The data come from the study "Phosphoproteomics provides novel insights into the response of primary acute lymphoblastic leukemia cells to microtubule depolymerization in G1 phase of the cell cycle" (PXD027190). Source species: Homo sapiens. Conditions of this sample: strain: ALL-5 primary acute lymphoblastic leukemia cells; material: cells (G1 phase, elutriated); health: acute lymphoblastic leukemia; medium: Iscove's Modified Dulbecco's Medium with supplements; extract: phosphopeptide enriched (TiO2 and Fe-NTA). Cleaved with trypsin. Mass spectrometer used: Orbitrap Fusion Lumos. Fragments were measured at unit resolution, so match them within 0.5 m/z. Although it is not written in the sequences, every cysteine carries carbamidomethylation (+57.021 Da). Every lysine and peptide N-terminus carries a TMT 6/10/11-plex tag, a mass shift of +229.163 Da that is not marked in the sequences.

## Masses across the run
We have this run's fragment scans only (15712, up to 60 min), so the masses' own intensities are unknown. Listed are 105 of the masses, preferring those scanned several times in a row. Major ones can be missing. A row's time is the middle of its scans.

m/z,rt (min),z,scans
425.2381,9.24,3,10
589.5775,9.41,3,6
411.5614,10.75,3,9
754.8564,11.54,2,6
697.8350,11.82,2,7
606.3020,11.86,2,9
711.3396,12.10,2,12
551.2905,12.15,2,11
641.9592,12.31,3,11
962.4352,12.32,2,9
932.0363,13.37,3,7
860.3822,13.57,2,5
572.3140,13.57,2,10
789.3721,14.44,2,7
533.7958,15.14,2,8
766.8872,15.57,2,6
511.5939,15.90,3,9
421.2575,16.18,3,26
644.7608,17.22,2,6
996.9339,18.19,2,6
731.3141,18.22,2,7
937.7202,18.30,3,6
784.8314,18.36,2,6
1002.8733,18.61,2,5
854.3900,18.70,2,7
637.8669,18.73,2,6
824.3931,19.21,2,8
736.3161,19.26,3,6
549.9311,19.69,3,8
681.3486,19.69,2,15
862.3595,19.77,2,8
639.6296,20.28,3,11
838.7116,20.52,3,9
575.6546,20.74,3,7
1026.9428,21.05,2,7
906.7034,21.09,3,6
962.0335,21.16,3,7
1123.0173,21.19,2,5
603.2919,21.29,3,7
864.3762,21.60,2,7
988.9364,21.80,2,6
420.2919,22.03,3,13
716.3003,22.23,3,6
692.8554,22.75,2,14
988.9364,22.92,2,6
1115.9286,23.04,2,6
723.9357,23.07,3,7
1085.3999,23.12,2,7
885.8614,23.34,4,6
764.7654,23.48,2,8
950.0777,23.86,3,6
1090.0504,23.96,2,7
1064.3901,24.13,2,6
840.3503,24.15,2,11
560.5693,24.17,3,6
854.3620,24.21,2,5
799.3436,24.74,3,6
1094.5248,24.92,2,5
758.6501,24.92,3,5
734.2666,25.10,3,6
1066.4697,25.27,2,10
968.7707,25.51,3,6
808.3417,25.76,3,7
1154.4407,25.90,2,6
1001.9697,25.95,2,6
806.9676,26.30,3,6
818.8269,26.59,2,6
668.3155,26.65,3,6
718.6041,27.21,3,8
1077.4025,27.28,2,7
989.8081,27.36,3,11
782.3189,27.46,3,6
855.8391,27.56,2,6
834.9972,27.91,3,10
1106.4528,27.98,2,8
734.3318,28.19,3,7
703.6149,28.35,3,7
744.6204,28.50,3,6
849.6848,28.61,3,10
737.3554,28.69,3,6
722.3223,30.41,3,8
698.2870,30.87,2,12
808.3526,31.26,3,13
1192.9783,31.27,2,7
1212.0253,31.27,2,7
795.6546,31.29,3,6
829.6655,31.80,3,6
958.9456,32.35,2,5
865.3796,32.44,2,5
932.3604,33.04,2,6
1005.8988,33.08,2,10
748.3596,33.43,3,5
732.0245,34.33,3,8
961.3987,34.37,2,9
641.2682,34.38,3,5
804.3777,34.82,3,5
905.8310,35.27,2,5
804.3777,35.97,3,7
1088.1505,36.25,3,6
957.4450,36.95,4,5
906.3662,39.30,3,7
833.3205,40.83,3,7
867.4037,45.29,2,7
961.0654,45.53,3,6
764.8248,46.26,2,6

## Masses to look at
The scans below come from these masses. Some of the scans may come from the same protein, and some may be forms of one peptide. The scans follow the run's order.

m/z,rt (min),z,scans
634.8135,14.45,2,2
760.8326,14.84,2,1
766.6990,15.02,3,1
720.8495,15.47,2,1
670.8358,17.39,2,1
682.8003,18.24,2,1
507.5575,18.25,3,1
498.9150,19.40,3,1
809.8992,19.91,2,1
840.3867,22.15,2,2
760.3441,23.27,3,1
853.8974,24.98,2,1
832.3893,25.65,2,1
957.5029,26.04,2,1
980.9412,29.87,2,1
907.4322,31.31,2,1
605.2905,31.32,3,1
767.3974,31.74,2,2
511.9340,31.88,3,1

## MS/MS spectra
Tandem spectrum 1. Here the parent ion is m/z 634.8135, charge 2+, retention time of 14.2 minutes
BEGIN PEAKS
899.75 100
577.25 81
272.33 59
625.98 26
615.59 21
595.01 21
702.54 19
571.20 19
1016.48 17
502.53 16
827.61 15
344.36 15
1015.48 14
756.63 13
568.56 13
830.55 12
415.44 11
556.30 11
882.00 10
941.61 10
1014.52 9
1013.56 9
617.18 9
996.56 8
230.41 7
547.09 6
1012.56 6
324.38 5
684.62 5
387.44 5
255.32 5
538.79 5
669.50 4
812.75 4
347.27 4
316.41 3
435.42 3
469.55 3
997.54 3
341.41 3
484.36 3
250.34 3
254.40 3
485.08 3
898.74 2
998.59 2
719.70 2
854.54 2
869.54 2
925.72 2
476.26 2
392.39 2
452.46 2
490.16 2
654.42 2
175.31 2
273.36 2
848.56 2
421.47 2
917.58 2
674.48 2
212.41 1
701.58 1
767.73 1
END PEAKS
Match: NASLSQS[Phospho]PR 99%
Source protein: WD repeat-containing protein 91 (WDR91, A4D1P6)
Fragment annotation: y_1 +R at 175.31, y_2 +P at 272.33, b_1 +N at 344.36, b_2 +A at 415.44, b_3 +S at 502.53, b_4 +L at 615.59, b_5 +S at 702.54, b_6 +Q at 830.55, y_2-H2O at 254.40, y_2-NH3 at 255.32, y_3-H3PO4 at 341.41, y_5-H3PO4 at 556.30, y_6-H3PO4 at 669.50, y_7-H3PO4 at 756.63, y_8-H3PO4 at 827.61, b_3-H2O at 484.36, b_5-H2O at 684.62, b_7-H3PO4 at 899.75, b_8-H3PO4 at 996.56, a_1 at 316.41, a_2 at 387.44, prec-H2O(2+) at 625.98

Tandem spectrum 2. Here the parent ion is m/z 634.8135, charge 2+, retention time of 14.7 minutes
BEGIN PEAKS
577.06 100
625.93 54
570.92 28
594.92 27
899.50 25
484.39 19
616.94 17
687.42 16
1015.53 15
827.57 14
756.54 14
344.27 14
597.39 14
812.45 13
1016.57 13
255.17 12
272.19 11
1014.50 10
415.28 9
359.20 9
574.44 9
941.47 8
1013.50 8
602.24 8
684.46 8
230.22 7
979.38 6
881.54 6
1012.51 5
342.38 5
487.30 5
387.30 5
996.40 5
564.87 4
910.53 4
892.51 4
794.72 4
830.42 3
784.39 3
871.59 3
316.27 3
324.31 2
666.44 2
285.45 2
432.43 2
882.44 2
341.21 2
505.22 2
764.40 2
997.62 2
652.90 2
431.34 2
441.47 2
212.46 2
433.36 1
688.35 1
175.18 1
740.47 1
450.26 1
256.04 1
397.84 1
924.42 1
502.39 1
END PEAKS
Same precursor as scan 1 and at about the same time. A modification may sit on another residue here, which would move the fragments between the two sites. The peaks in common include scan 1's b_1, b_2, y_1 and y_2.
Match: NAS[Phospho]LSQSPR 98%
Source protein: WD repeat-containing protein 91 (WDR91, A4D1P6)
Fragment annotation: y_1 +R at 175.18, y_2 +P at 272.19, y_3 +S at 359.20, y_4 +Q at 487.30, y_5 +S at 574.44, y_6 +L at 687.42, b_1 +N at 344.27, b_2 +A at 415.28, b_6 at 910.53, y_2-NH3 at 255.17, y_3-H2O at 341.21, y_7-H3PO4 at 756.54, y_8-H3PO4 at 827.57, b_3-H3PO4 at 484.39, b_4-H3PO4 at 597.39, b_5-H3PO4 at 684.46, b_5-H2O at 764.40, b_6-H3PO4 at 812.45, b_6-H2O at 892.51, b_7-H3PO4 at 899.50, b_7-H2O at 979.38, a_1 at 316.27, a_2 at 387.30, prec-H2O(2+) at 625.93, y_6 13C at 688.35

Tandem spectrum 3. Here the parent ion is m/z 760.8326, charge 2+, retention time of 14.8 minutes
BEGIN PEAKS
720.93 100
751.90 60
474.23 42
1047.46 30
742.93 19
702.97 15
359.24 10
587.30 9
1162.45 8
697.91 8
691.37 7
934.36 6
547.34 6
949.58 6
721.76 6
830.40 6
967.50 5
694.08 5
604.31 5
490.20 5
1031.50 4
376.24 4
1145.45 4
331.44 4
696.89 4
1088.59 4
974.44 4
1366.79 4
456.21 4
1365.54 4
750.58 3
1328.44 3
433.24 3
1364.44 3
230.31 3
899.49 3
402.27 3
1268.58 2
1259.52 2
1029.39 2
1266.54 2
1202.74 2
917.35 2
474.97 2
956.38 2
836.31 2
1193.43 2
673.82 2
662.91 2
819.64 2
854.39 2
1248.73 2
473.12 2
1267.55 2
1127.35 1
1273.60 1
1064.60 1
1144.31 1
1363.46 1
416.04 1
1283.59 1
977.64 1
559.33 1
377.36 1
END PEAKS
Match: EDIY[Phospho]SGGGGGGSR 85% or EDIYS[Phospho]GGGGGGSR 15%
Source protein: Heterogeneous nuclear ribonucleoprotein A0 (HNRNPA0, Q13151)
Fragment annotation (best match): y_4 at 376.24, y_5 +G at 433.24, y_6 +G at 490.20, y_7 +G at 547.34, y_8 +G at 604.31, y_9 +S at 691.37, y_10 +Y[Phospho] at 934.36, y_11 +I at 1047.46, y_12 +D at 1162.45, b_1 +E at 359.24, b_2 +D at 474.23, b_3 +I at 587.30, b_4 +Y[Phospho] at 830.40, b_6 +SG at 974.44, b_7 +G at 1031.50, b_8 +G at 1088.59, b_11 +GGG at 1259.52, y_11-H2O at 1029.39, b_2-H2O at 456.21, b_5-H2O at 899.49, b_6-H2O at 956.38, a_3 at 559.33, prec-H2O(2+) at 751.90, y_4 13C at 377.36

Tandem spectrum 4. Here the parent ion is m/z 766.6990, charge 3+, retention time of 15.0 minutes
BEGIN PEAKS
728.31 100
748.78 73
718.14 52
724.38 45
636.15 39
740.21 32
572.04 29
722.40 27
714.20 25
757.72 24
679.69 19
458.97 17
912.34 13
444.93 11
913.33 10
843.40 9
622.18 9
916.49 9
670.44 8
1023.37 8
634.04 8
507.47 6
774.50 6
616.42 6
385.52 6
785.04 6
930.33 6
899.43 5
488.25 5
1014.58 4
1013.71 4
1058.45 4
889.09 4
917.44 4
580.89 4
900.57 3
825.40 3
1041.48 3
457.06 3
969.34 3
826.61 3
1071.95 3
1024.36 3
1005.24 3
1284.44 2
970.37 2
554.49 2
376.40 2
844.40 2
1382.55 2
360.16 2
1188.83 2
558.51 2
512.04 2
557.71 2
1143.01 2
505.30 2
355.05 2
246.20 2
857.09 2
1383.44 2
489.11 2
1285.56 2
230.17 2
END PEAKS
Match: ARPSQFPEQSS[Phospho]SAQQNAR 50% or ARPSQFPEQS[Phospho]SSAQQNAR 40% or ARPSQFPEQSSS[Phospho]AQQNAR 10%
Source protein: Isoform 2 of Kinesin-like protein KIF2A (KIF2A, O00139-2)
Fragment annotation (best match): y_2 +AR at 246.20, y_3 +N at 360.16, y_4 +Q at 488.25, y_5 +Q at 616.42, y_7 +SA at 774.50, y_12 at 1382.55, b_3 +ARP at 554.49, b_5(2+) +SQ at 385.52, b_6 +F at 916.49, b_6(2+) at 458.97, b_7(2+) +P at 507.47, b_8(2+) +E at 572.04, b_9(2+) +Q at 636.15, b_10(2+) +S at 679.69, y_8-H3PO4 at 843.40, y_10-H3PO4 at 1058.45, y_16-H2O(2+) at 912.34, b_11-H3PO4(2+) at 714.20, b_12-H3PO4(2+) at 757.72, b_14-H3PO4(2+) at 857.09, y_6-NH3 or b_10-H2O(2+) at 670.44, y_4 13C at 489.11, y_8-H3PO4 13C at 844.40, b_6 13C at 917.44, y_12 13C at 1383.44

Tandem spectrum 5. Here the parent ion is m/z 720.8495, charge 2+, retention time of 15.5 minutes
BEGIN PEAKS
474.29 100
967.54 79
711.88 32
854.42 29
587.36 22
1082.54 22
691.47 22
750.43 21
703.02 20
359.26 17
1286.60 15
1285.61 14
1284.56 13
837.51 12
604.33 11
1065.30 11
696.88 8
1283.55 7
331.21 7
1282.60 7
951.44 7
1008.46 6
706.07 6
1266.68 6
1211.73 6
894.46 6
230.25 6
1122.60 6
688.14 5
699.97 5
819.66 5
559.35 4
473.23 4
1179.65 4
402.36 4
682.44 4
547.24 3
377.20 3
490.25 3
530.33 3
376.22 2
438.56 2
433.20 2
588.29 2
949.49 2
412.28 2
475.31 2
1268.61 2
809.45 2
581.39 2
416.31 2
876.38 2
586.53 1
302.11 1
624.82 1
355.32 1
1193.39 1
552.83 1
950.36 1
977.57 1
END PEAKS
Compared with scan 3, the neutral mass is about 79.97 Da lighter. The peaks in common include that scan's b_2, b_3, y_4, y_5, y_6, y_7, y_8 and y_9. Moved by the same mass: that scan's b_4 to 750.43, b_6 to 894.46, b_7 to 951.44, b_8 to 1008.46, b_11 to 1179.65.
Match: EDIYSGGGGGGSR 99%
Source protein: Heterogeneous nuclear ribonucleoprotein A0 (HNRNPA0, Q13151)
Fragment annotation: y_4 at 376.22, y_5 +G at 433.20, y_6 +G at 490.25, y_7 +G at 547.24, y_8 +G at 604.33, y_9 +S at 691.47, y_10 +Y at 854.42, y_11 +I at 967.54, y_12 +D at 1082.54, b_1 +E at 359.26, b_2 +D at 474.29, b_3 +I at 587.36, b_4 +Y at 750.43, b_5 +S at 837.51, b_6 +G at 894.46, b_7 +G at 951.44, b_8 +G at 1008.46, b_10 +GG at 1122.60, b_11 +G at 1179.65, b_12 +S at 1266.68, y_6-NH3 at 473.23, y_7-NH3 at 530.33, y_11-H2O at 949.49, a_1 at 331.21, a_3 at 559.35, prec-H2O(2+) at 711.88, b_2 13C at 475.31, b_3 13C at 588.29, y_11-H2O 13C at 950.36

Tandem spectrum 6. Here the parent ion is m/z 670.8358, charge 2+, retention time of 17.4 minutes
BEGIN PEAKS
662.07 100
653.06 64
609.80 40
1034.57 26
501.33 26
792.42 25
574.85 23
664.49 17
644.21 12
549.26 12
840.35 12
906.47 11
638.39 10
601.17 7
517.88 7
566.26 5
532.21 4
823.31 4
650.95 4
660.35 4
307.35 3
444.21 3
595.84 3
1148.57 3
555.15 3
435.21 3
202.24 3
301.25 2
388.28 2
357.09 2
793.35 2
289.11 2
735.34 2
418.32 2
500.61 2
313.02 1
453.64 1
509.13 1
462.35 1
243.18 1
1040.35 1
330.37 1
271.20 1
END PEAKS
Match: ASIYQNQNSS 99%
Source protein: Zinc finger protein ubi-d4 (DPF2, Q92785)
Fragment annotation: y_4 at 435.21, y_5 +N at 549.26, y_7 +YQ at 840.35, b_1 +A at 301.25, b_2 +S at 388.28, b_3 +I at 501.33, b_4 +Y at 664.49, b_5 +Q at 792.42, b_6 +N at 906.47, b_7 +Q at 1034.57, b_8 +N at 1148.57, y_5-NH3 at 532.21, y_6-NH3 at 660.35, y_7-NH3 at 823.31, prec-H2O(2+) at 662.07, b_5 13C at 793.35

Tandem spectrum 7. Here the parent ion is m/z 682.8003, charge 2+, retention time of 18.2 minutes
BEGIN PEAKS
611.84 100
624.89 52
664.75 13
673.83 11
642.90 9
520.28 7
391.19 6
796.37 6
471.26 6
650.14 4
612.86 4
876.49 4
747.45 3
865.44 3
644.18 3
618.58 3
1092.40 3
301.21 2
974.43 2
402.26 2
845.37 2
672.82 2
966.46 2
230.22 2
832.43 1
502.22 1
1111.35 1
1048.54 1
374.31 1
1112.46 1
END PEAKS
Match: ATS[Phospho]FEESER 98%
Source protein: Rho GTPase-activating protein 29 (ARHGAP29, Q52LW3)
Fragment annotation: y_3 +SER at 391.19, y_4 +E at 520.28, y_6 +FE at 796.37, b_1 +A at 301.21, b_2 +T at 402.26, b_5 +S[Phospho]FE at 845.37, b_6 +E at 974.43, y_4-H2O at 502.22, y_7-H3PO4 at 865.44, y_8-H3PO4 at 966.46, b_3-H3PO4 at 471.26, b_5-H3PO4 at 747.45, b_6-H3PO4 at 876.49, b_8-H3PO4 at 1092.40, prec-H2O(2+) at 673.83

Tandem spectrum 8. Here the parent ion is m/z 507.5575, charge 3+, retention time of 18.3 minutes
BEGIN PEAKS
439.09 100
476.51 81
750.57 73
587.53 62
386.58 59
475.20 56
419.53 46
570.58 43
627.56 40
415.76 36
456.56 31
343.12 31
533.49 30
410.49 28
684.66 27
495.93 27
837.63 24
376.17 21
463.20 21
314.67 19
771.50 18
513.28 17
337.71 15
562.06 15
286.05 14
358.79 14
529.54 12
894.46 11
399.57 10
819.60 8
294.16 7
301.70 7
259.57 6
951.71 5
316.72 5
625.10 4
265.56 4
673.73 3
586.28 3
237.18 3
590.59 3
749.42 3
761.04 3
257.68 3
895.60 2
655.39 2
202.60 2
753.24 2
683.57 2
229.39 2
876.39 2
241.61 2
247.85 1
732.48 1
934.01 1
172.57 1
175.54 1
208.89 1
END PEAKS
Relative to scan 5, this peptide measures about 79.97 Da heavier. Shared peaks include that scan's b_3, b_4, b_5, b_6 and b_7. Moved by the same mass: that scan's y_4 to 456.56, y_5 to 513.28, y_6 to 570.58, y_7 to 627.56, y_8 to 684.66.
Match: EDIYSGGGGGGS[Phospho]R 99%
Source protein: Heterogeneous nuclear ribonucleoprotein A0 (HNRNPA0, Q13151)
Fragment annotation: y_3 +GS[Phospho]R at 399.57, y_4 +G at 456.56, y_5 +G at 513.28, y_6 +G at 570.58, y_6(2+) at 286.05, y_7 +G at 627.56, y_8 +G at 684.66, y_8(2+) at 343.12, y_9 +S at 771.50, y_9(2+) at 386.58, b_3 +EDI at 587.53, b_4 +Y at 750.57, b_4(2+) at 376.17, b_5 +S at 837.63, b_6 +G at 894.46, b_7 +G at 951.71, b_7(2+) at 476.51, b_9(2+) +GG at 533.49, b_10(2+) +G at 562.06, b_11(2+) +G at 590.59, y_7-H3PO4 at 529.54, y_7-H3PO4(2+) at 265.56, b_5-H2O at 819.60, b_6-H2O(2+) at 439.09, b_8-H2O(2+) at 495.93, b_12-H3PO4(2+) at 625.10, prec-H3PO4(3+) at 475.20, b_6 13C at 895.60

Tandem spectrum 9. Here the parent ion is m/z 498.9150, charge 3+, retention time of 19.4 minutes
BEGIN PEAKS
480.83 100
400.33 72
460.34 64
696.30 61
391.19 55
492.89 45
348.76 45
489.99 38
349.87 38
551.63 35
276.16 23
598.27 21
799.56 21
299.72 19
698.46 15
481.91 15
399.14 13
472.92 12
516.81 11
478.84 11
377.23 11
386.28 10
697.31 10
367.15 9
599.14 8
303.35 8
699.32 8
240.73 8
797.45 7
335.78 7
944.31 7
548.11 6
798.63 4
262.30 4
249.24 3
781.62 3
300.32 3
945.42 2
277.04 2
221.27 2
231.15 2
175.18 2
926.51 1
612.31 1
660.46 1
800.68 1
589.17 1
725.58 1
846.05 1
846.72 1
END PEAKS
Match: HIAFTPES[Phospho]QR 99%
Source protein: Serine/threonine-protein phosphatase 6 regulatory subunit 3 (PPP6R3, Q5H9R7)
Fragment annotation: y_2 +QR at 303.35, y_5 +PES[Phospho] at 696.30, y_5(2+) at 348.76, y_6 +T at 797.45, y_6(2+) at 399.14, y_7 +F at 944.31, y_7(2+) at 472.92, b_1 +H at 367.15, b_2(2+) +I at 240.73, b_3 +A at 551.63, b_3(2+) at 276.16, b_4 +F at 698.46, b_5 +T at 799.56, b_5(2+) at 400.33, y_5-H3PO4 at 598.27, y_5-H3PO4(2+) at 299.72, b_5-H2O at 781.62, b_8-H3PO4(2+) at 548.11, prec-H2O(3+) at 492.89, y_5 13C at 697.31, b_4 13C at 699.32, y_6 13C at 798.63, b_5 13C at 800.68, y_7 13C at 945.42

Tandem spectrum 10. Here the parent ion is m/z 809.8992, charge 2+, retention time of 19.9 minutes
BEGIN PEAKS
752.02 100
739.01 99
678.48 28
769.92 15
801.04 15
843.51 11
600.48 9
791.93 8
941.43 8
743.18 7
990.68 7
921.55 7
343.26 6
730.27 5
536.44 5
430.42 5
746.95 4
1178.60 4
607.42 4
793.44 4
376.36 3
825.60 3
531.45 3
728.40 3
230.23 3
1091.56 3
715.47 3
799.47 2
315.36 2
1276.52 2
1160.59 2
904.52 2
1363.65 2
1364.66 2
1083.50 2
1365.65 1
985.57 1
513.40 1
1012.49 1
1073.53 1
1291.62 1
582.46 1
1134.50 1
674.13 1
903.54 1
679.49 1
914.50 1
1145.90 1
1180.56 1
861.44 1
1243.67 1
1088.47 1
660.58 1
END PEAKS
Match: LSTS[Phospho]QDAACK 99%
Source protein: Serine/threonine-protein phosphatase 6 regulatory subunit 3 (PPP6R3, Q5H9R7)
Fragment annotation: y_1 +K at 376.36, y_2 +C at 536.44, y_3 +A at 607.42, y_4 +A at 678.48, y_5 +D at 793.44, y_6 +Q at 921.55, y_9 +STS[Phospho] at 1276.52, b_1 +L at 343.26, b_2 +S at 430.42, b_3 +T at 531.45, b_6 +S[Phospho]QD at 941.43, b_7 +A at 1012.49, y_6-H2O at 903.54, y_7-H3PO4 at 990.68, y_8-H3PO4 at 1091.56, y_9-H3PO4 at 1178.60, b_3-H2O at 513.40, b_4-H3PO4 at 600.48, b_5-H3PO4 at 728.40, b_6-H3PO4 at 843.51, b_7-H3PO4 at 914.50, b_8-H3PO4 at 985.57, a_1 at 315.36, prec-H2O(2+) at 801.04, y_4 13C at 679.49

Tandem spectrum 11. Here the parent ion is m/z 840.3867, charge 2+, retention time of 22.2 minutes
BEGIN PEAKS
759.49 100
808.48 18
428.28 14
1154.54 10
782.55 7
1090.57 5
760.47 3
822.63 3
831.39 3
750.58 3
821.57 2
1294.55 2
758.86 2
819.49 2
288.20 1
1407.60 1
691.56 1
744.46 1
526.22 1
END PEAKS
Match: M[Oxidation]GSGIQYGDAS[Phospho]LR 90%
Source protein: Ras-related protein Rab-4B (RAB4B, P61018)
Fragment annotation: y_2 +LR at 288.20, y_4 +AS[Phospho] at 526.22, b_6 at 819.49, b_9 +YGD at 1154.54, y_4-H3PO4 at 428.28, b_11-H3PO4 at 1294.55, b_12-H3PO4 at 1407.60, prec-H2O(2+) at 831.39

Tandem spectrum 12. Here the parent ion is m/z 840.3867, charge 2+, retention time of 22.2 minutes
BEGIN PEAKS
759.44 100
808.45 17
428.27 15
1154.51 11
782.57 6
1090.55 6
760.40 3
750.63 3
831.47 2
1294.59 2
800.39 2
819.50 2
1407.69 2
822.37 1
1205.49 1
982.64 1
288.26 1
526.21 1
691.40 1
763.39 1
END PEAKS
Same precursor as scan 11 and at about the same time. The peaks in common include that scan's b_6, b_9, y_2 and y_4.
Match: M[Oxidation]GSGIQYGDAS[Phospho]LR 99%
Source protein: Ras-related protein Rab-4B (RAB4B, P61018)
Fragment annotation: y_2 +LR at 288.26, y_4 +AS[Phospho] at 526.21, b_5 at 691.40, b_6 +Q at 819.50, b_7 +Y at 982.64, b_9 +GD at 1154.51, y_4-H3PO4 at 428.27, y_7-H3PO4 at 763.39, y_12-H3PO4 at 1205.49, b_11-H3PO4 at 1294.59, b_12-H3PO4 at 1407.69, prec-H2O(2+) at 831.47

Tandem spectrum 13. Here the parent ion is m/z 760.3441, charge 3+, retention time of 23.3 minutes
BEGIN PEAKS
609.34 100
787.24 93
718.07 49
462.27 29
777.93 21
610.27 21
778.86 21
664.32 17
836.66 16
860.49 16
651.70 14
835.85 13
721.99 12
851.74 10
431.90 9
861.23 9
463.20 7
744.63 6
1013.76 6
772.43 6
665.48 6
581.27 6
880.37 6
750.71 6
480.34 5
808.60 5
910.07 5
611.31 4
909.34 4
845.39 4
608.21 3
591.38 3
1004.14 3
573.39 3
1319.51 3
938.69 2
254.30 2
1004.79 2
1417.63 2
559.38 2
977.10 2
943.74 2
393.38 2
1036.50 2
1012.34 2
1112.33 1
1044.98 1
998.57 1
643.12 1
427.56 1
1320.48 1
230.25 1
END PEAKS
Match: YSEPRPWS[Phospho]STDSDSSLR 50% or YSEPRPWSS[Phospho]TDSDSSLR 45%
Source protein: R3H domain-containing protein 1 (R3HDM1, Q15032)
Fragment annotation (best match): y_4 at 462.27, y_6 +SD at 664.32, y_8 +TD at 880.37, y_11 +WS[Phospho]S at 1320.48, y_12 +P at 1417.63, y_13(2+) +R at 787.24, y_14(2+) +P at 835.85, b_3 +YSE at 609.34, b_7(2+) at 573.39, b_10(2+) +S[Phospho]ST at 750.71, b_11(2+) +D at 808.60, b_13(2+) +SD at 909.34, y_10-H3PO4 at 1036.50, y_12-H3PO4 at 1319.51, b_3-H2O at 591.38, b_5-NH3 at 845.39, b_8-H3PO4(2+) at 608.21, b_13-H3PO4(2+) at 860.49, b_16-H3PO4(2+) at 1004.14, a_3 at 581.27, b_5(2+) or y_8-H2O(2+) at 431.90, b_9-H3PO4(2+) or y_11-H2O(2+) at 651.70, b_12(2+) or y_15-H3PO4(2+) at 851.74, y_4 13C at 463.20, b_3 13C at 610.27, y_6 13C at 665.48

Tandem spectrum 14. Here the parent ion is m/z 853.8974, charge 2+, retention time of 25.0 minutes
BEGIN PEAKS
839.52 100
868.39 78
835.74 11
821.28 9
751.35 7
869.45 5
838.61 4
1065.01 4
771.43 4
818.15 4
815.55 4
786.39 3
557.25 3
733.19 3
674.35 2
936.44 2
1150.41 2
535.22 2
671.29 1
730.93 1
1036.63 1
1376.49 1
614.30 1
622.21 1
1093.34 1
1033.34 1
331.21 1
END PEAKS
Match: TPEGGPAPPPY[Phospho]SEV 85% or TPEGGPAPPPYS[Phospho]EV 15%
Source protein: Lysosomal-associated transmembrane protein 5 (LAPTM5, Q13571)
Fragment annotation (best match): y_5 at 674.35, y_6 +P at 771.43, y_7 +P at 868.39, b_1 +T at 331.21, b_3 +PE at 557.25, b_4 +G at 614.30, b_5 +G at 671.29, b_7 +PA at 839.52, b_8 +P at 936.44, b_6-NH3 at 751.35, b_7-H2O at 821.28, y_7 13C at 869.45

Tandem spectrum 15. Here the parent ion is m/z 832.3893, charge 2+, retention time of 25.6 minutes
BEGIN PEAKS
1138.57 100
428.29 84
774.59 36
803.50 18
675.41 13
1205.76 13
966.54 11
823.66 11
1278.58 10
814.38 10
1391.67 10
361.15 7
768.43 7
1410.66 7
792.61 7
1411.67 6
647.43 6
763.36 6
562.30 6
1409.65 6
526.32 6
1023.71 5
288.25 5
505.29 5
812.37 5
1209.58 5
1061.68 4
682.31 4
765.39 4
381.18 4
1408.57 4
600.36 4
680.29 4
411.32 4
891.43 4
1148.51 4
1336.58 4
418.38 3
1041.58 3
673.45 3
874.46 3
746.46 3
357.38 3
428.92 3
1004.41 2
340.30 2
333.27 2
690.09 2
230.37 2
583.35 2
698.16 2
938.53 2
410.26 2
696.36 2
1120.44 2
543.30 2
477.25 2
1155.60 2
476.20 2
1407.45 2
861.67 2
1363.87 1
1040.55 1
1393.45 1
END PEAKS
Relative to scan 11, the neutral mass is about 15.99 Da lighter. The peaks in common include that scan's y_2 and y_4. Shifted by that mass: that scan's b_6 to 803.50, b_9 to 1138.57.
Match: MGSGIQYGDAS[Phospho]LR 99%
Source protein: Ras-related protein Rab-4B (RAB4B, P61018)
Fragment annotation: y_2 +LR at 288.25, y_4 +AS[Phospho] at 526.32, b_1 +M at 361.15, b_2 +G at 418.38, b_3 +S at 505.29, b_4 +G at 562.30, b_5 +I at 675.41, b_6 +Q at 803.50, b_7 +Y at 966.54, b_9 +GD at 1138.57, b_10 +A at 1209.58, y_3-H3PO4 at 357.38, y_4-H3PO4 at 428.29, y_5-H3PO4 at 543.30, y_6-H3PO4 at 600.36, y_6-H2O at 680.29, y_7-H3PO4 at 763.36, y_8-H3PO4 at 891.43, y_9-H3PO4 at 1004.41, y_10-H3PO4 at 1061.68, y_11-H3PO4 at 1148.51, y_12-H3PO4 at 1205.76, b_11-H3PO4 at 1278.58, b_12-H3PO4 at 1391.67, a_1 at 333.27, a_5 at 647.43, a_7 at 938.53, prec-H2O(2+) at 823.66

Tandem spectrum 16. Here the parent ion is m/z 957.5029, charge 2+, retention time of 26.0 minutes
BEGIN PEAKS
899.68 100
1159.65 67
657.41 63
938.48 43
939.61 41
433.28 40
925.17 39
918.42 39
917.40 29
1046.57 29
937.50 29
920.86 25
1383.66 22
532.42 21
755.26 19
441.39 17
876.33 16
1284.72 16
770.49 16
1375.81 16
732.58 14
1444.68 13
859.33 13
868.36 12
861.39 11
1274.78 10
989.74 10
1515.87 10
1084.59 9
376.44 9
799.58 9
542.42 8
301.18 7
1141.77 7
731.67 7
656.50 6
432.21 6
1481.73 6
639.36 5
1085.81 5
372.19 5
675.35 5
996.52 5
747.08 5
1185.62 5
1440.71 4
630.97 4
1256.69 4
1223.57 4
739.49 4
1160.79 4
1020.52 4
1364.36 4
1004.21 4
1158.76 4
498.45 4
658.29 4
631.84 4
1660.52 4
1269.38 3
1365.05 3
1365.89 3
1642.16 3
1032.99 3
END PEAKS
Match: AAS[Phospho]TDLGAGETVVGK 95%
Source protein: R3H domain-containing protein 1 (R3HDM1, Q15032)
Fragment annotation: y_1 +K at 376.44, y_2 +G at 433.28, y_3 +V at 532.42, y_5 +TV at 732.58, y_6 +E at 861.39, y_7 +G at 918.42, y_8 +A at 989.74, y_9 +G at 1046.57, y_10 +L at 1159.65, y_11 +D at 1274.78, y_12 +T at 1375.81, b_1 +A at 301.18, b_2 +A at 372.19, b_5 +S[Phospho]TD at 755.26, b_6 +L at 868.36, b_7 +G at 925.17, b_8 +A at 996.52, b_13 at 1481.73, y_10-H2O at 1141.77, y_11-H2O at 1256.69, y_13-H3PO4 at 1444.68, y_14-H3PO4 at 1515.87, b_3-H3PO4 at 441.39, b_4-H3PO4 at 542.42, b_5-H3PO4 at 657.41, b_6-H3PO4 at 770.49, b_10-H3PO4 at 1084.59, b_11-H3PO4 at 1185.62, b_12-H3PO4 at 1284.72, b_13-H3PO4 at 1383.66, b_14-H3PO4 at 1440.71, b_5-H3PO4 13C at 658.29, y_10 13C at 1160.79

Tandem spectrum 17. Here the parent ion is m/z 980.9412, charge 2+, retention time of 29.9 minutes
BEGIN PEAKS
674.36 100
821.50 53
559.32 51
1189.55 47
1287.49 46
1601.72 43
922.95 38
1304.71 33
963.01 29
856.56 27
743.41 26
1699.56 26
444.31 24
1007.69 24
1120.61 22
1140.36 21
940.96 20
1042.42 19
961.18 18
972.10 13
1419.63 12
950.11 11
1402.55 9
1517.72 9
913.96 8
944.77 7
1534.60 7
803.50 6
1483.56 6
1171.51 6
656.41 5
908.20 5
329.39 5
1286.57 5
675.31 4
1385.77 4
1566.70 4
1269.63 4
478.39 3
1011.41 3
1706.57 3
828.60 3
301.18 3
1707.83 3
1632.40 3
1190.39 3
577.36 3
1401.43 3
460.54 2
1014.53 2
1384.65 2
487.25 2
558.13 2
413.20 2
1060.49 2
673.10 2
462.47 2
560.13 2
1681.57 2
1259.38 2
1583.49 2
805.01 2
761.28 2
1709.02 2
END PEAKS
Match: unidentified

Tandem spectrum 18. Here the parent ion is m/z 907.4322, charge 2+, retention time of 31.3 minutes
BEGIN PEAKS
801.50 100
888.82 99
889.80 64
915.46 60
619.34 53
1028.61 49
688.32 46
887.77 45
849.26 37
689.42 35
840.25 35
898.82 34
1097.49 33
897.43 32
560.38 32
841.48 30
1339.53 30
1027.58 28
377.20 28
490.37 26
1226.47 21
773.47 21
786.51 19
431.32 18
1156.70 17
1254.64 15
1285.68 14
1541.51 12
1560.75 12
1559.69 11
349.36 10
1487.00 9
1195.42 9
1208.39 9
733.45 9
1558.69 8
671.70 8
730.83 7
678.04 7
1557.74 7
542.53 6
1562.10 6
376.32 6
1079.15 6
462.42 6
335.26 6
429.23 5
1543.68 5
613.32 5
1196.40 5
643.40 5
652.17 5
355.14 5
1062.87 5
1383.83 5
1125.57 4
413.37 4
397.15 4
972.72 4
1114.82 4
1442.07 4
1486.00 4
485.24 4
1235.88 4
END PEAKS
Match: FLES[Phospho]LPEEEQQR 99%
Source protein: Nucleolar transcription factor 1 (UBTF, P17480)
Fragment annotation: y_3 +QQR at 431.32, y_4 +E at 560.38, y_5 +E at 689.42, y_7 +PE at 915.46, y_8 +L at 1028.61, y_9 +S[Phospho] at 1195.42, b_1 +F at 377.20, b_2 +L at 490.37, b_3 +E at 619.34, b_4 +S[Phospho] at 786.51, b_7 +LPE at 1125.57, b_8 +E at 1254.64, b_9 +E at 1383.83, y_3-H2O at 413.37, y_9-H3PO4 at 1097.49, b_4-H3PO4 at 688.32, b_5-H3PO4 at 801.50, b_7-H3PO4 at 1027.58, b_8-H3PO4 at 1156.70, b_9-H3PO4 at 1285.68, a_1 at 349.36, a_2 at 462.42, prec-H2O(2+) at 898.82, y_9 13C at 1196.40

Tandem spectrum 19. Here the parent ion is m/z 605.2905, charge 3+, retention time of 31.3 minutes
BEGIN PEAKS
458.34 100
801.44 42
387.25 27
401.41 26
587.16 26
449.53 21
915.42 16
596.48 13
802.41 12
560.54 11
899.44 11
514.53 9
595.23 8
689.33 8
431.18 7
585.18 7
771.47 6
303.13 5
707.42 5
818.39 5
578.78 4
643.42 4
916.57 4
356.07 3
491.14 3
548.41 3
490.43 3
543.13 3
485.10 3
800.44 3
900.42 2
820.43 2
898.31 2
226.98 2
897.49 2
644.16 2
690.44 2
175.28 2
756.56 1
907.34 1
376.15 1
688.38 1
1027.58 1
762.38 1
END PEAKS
The same neutral mass as scan 18, in a different charge state and at about the same time. The peaks in common include scan 18's y_3, y_5 and y_7.
Match: FLES[Phospho]LPEEEQQR 99%
Source protein: Nucleolar transcription factor 1 (UBTF, P17480)
Fragment annotation: y_2 +QR at 303.13, y_3 +Q at 431.18, y_5 +EE at 689.33, y_6 +E at 818.39, y_7 +P at 915.42, y_7(2+) at 458.34, b_5 at 899.44, b_11(2+) at 820.43, y_6-H2O at 800.44, b_4-H3PO4 at 688.38, b_5-H3PO4 at 801.44, b_7-H3PO4 at 1027.58, b_7-H3PO4(2+) at 514.53, b_8-H3PO4(2+) at 578.78, b_9-H3PO4(2+) at 643.42, b_10-H3PO4(2+) at 707.42, b_11-H3PO4(2+) at 771.47, b_5-H3PO4(2+) or y_6-NH3(2+) at 401.41, y_5 13C at 690.44, b_5-H3PO4 13C at 802.41, b_5 13C at 900.42, y_7 13C at 916.57

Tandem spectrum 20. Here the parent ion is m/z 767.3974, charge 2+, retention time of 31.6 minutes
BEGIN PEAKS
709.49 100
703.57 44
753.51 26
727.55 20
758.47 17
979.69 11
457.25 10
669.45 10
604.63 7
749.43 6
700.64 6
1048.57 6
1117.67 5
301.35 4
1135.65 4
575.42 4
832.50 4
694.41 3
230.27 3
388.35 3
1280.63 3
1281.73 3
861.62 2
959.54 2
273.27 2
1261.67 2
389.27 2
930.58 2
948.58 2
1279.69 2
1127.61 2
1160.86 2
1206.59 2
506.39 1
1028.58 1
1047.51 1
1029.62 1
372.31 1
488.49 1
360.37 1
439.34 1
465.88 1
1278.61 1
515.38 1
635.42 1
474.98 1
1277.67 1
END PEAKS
Match: ASS[Phospho]FSGISVLTR 95%
Source protein: R3H domain-containing protein 1 (R3HDM1, Q15032)
Fragment annotation: y_5 at 575.42, y_8 +SGI at 832.50, y_9 +F at 979.69, b_1 +A at 301.35, b_2 +S at 388.35, b_7 at 959.54, y_7-H2O at 727.55, y_10-H3PO4 at 1048.57, y_11-H3PO4 at 1135.65, b_3-H3PO4 at 457.25, b_7-H3PO4 at 861.62, b_8-H3PO4 at 948.58, b_8-H2O at 1028.58, b_9-H2O at 1127.61, b_11-H3PO4 at 1261.67, a_1 at 273.27, a_2 at 360.37, a_9 at 1117.67, prec-H2O(2+) at 758.47

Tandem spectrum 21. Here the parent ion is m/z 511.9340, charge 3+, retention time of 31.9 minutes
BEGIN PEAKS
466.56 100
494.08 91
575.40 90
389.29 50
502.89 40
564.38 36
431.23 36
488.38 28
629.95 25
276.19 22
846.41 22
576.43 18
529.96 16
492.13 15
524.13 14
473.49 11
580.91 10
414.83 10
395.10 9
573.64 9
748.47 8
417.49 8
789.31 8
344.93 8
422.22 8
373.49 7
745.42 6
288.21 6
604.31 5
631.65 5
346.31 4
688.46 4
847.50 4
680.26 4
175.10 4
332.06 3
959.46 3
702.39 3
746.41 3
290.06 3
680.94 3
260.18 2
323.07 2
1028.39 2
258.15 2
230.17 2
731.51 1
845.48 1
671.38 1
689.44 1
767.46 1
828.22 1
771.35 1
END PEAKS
Match: AS[Phospho]SFSGISVLTR 55% or ASS[Phospho]FSGISVLTR 40%
Source protein: R3H domain-containing protein 1 (R3HDM1, Q15032)
Fragment annotation (best match): y_1 +R at 175.10, y_2 +T at 276.19, y_3 +L at 389.29, y_4 +V at 488.38, y_5 +S at 575.40, y_5(2+) at 288.21, y_6 +I at 688.46, y_6(2+) at 344.93, y_7 +G at 745.42, y_7(2+) at 373.49, b_4 at 702.39, b_5 +S at 789.31, b_6 +G at 846.41, b_7 +I at 959.46, b_9(2+) +SV at 573.64, b_10(2+) +L at 629.95, b_4-H3PO4 at 604.31, b_6-H3PO4 at 748.47, b_6-H2O(2+) at 414.83, b_7-H3PO4(2+) at 431.23, b_9-H2O(2+) at 564.38, b_10-H3PO4(2+) at 580.91, b_11-H3PO4(2+) at 631.65, b_8(2+) or b_9-H3PO4(2+) at 524.13, y_5 13C at 576.43, y_6 13C at 689.44, y_7 13C at 746.41, b_6 13C at 847.50

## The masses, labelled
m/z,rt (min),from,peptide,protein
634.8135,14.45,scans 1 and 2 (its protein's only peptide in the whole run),NASLSQS[Phospho]PR,WDR91 (rests on one peptide)
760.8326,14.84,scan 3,EDIY[Phospho]SGGGGGGSR (site uncertain),HNRNPA0
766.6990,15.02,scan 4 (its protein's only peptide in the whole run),ARPSQFPEQSS[Phospho]SAQQNAR (site uncertain),KIF2A (rests on one peptide)
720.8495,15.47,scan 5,EDIYSGGGGGGSR,HNRNPA0
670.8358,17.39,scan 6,ASIYQNQNSS,DPF2
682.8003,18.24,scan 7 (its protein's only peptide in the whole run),ATS[Phospho]FEESER,ARHGAP29 (rests on one peptide)
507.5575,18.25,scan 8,EDIYSGGGGGGS[Phospho]R,HNRNPA0
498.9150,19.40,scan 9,HIAFTPES[Phospho]QR,PPP6R3
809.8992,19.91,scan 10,LSTS[Phospho]QDAACK,PPP6R3
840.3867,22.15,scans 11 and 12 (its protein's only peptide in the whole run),M[Oxidation]GSGIQYGDAS[Phospho]LR,RAB4B (rests on one peptide)
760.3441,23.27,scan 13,YSEPRPWS[Phospho]STDSDSSLR (site uncertain),R3HDM1
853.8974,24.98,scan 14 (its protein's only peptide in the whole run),TPEGGPAPPPY[Phospho]SEV (site uncertain),LAPTM5 (rests on one peptide)
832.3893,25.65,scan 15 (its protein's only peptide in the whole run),MGSGIQYGDAS[Phospho]LR,RAB4B (rests on one peptide)
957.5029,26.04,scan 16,AAS[Phospho]TDLGAGETVVGK,R3HDM1
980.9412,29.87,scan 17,unknown,-
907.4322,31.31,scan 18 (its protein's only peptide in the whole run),FLES[Phospho]LPEEEQQR,UBTF (rests on one peptide)
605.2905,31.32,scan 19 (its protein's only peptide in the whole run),FLES[Phospho]LPEEEQQR,UBTF (rests on one peptide)
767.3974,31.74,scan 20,ASS[Phospho]FSGISVLTR,R3HDM1
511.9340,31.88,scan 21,AS[Phospho]SFSGISVLTR (site uncertain),R3HDM1

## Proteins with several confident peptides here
- Scans 9 and 10: 2 peptides of Serine/threonine-protein phosphatase 6 regulatory subunit 3 (PPP6R3, Q5H9R7). These scans cover residues 627-636 and 822-831 of its 873 residues.
- Scans 13, 16, 20 and 21: 3 peptides of R3H domain-containing protein 1 (R3HDM1, Q15032). These scans cover residues 354-370, 379-390 and 971-985 of its 1099 residues.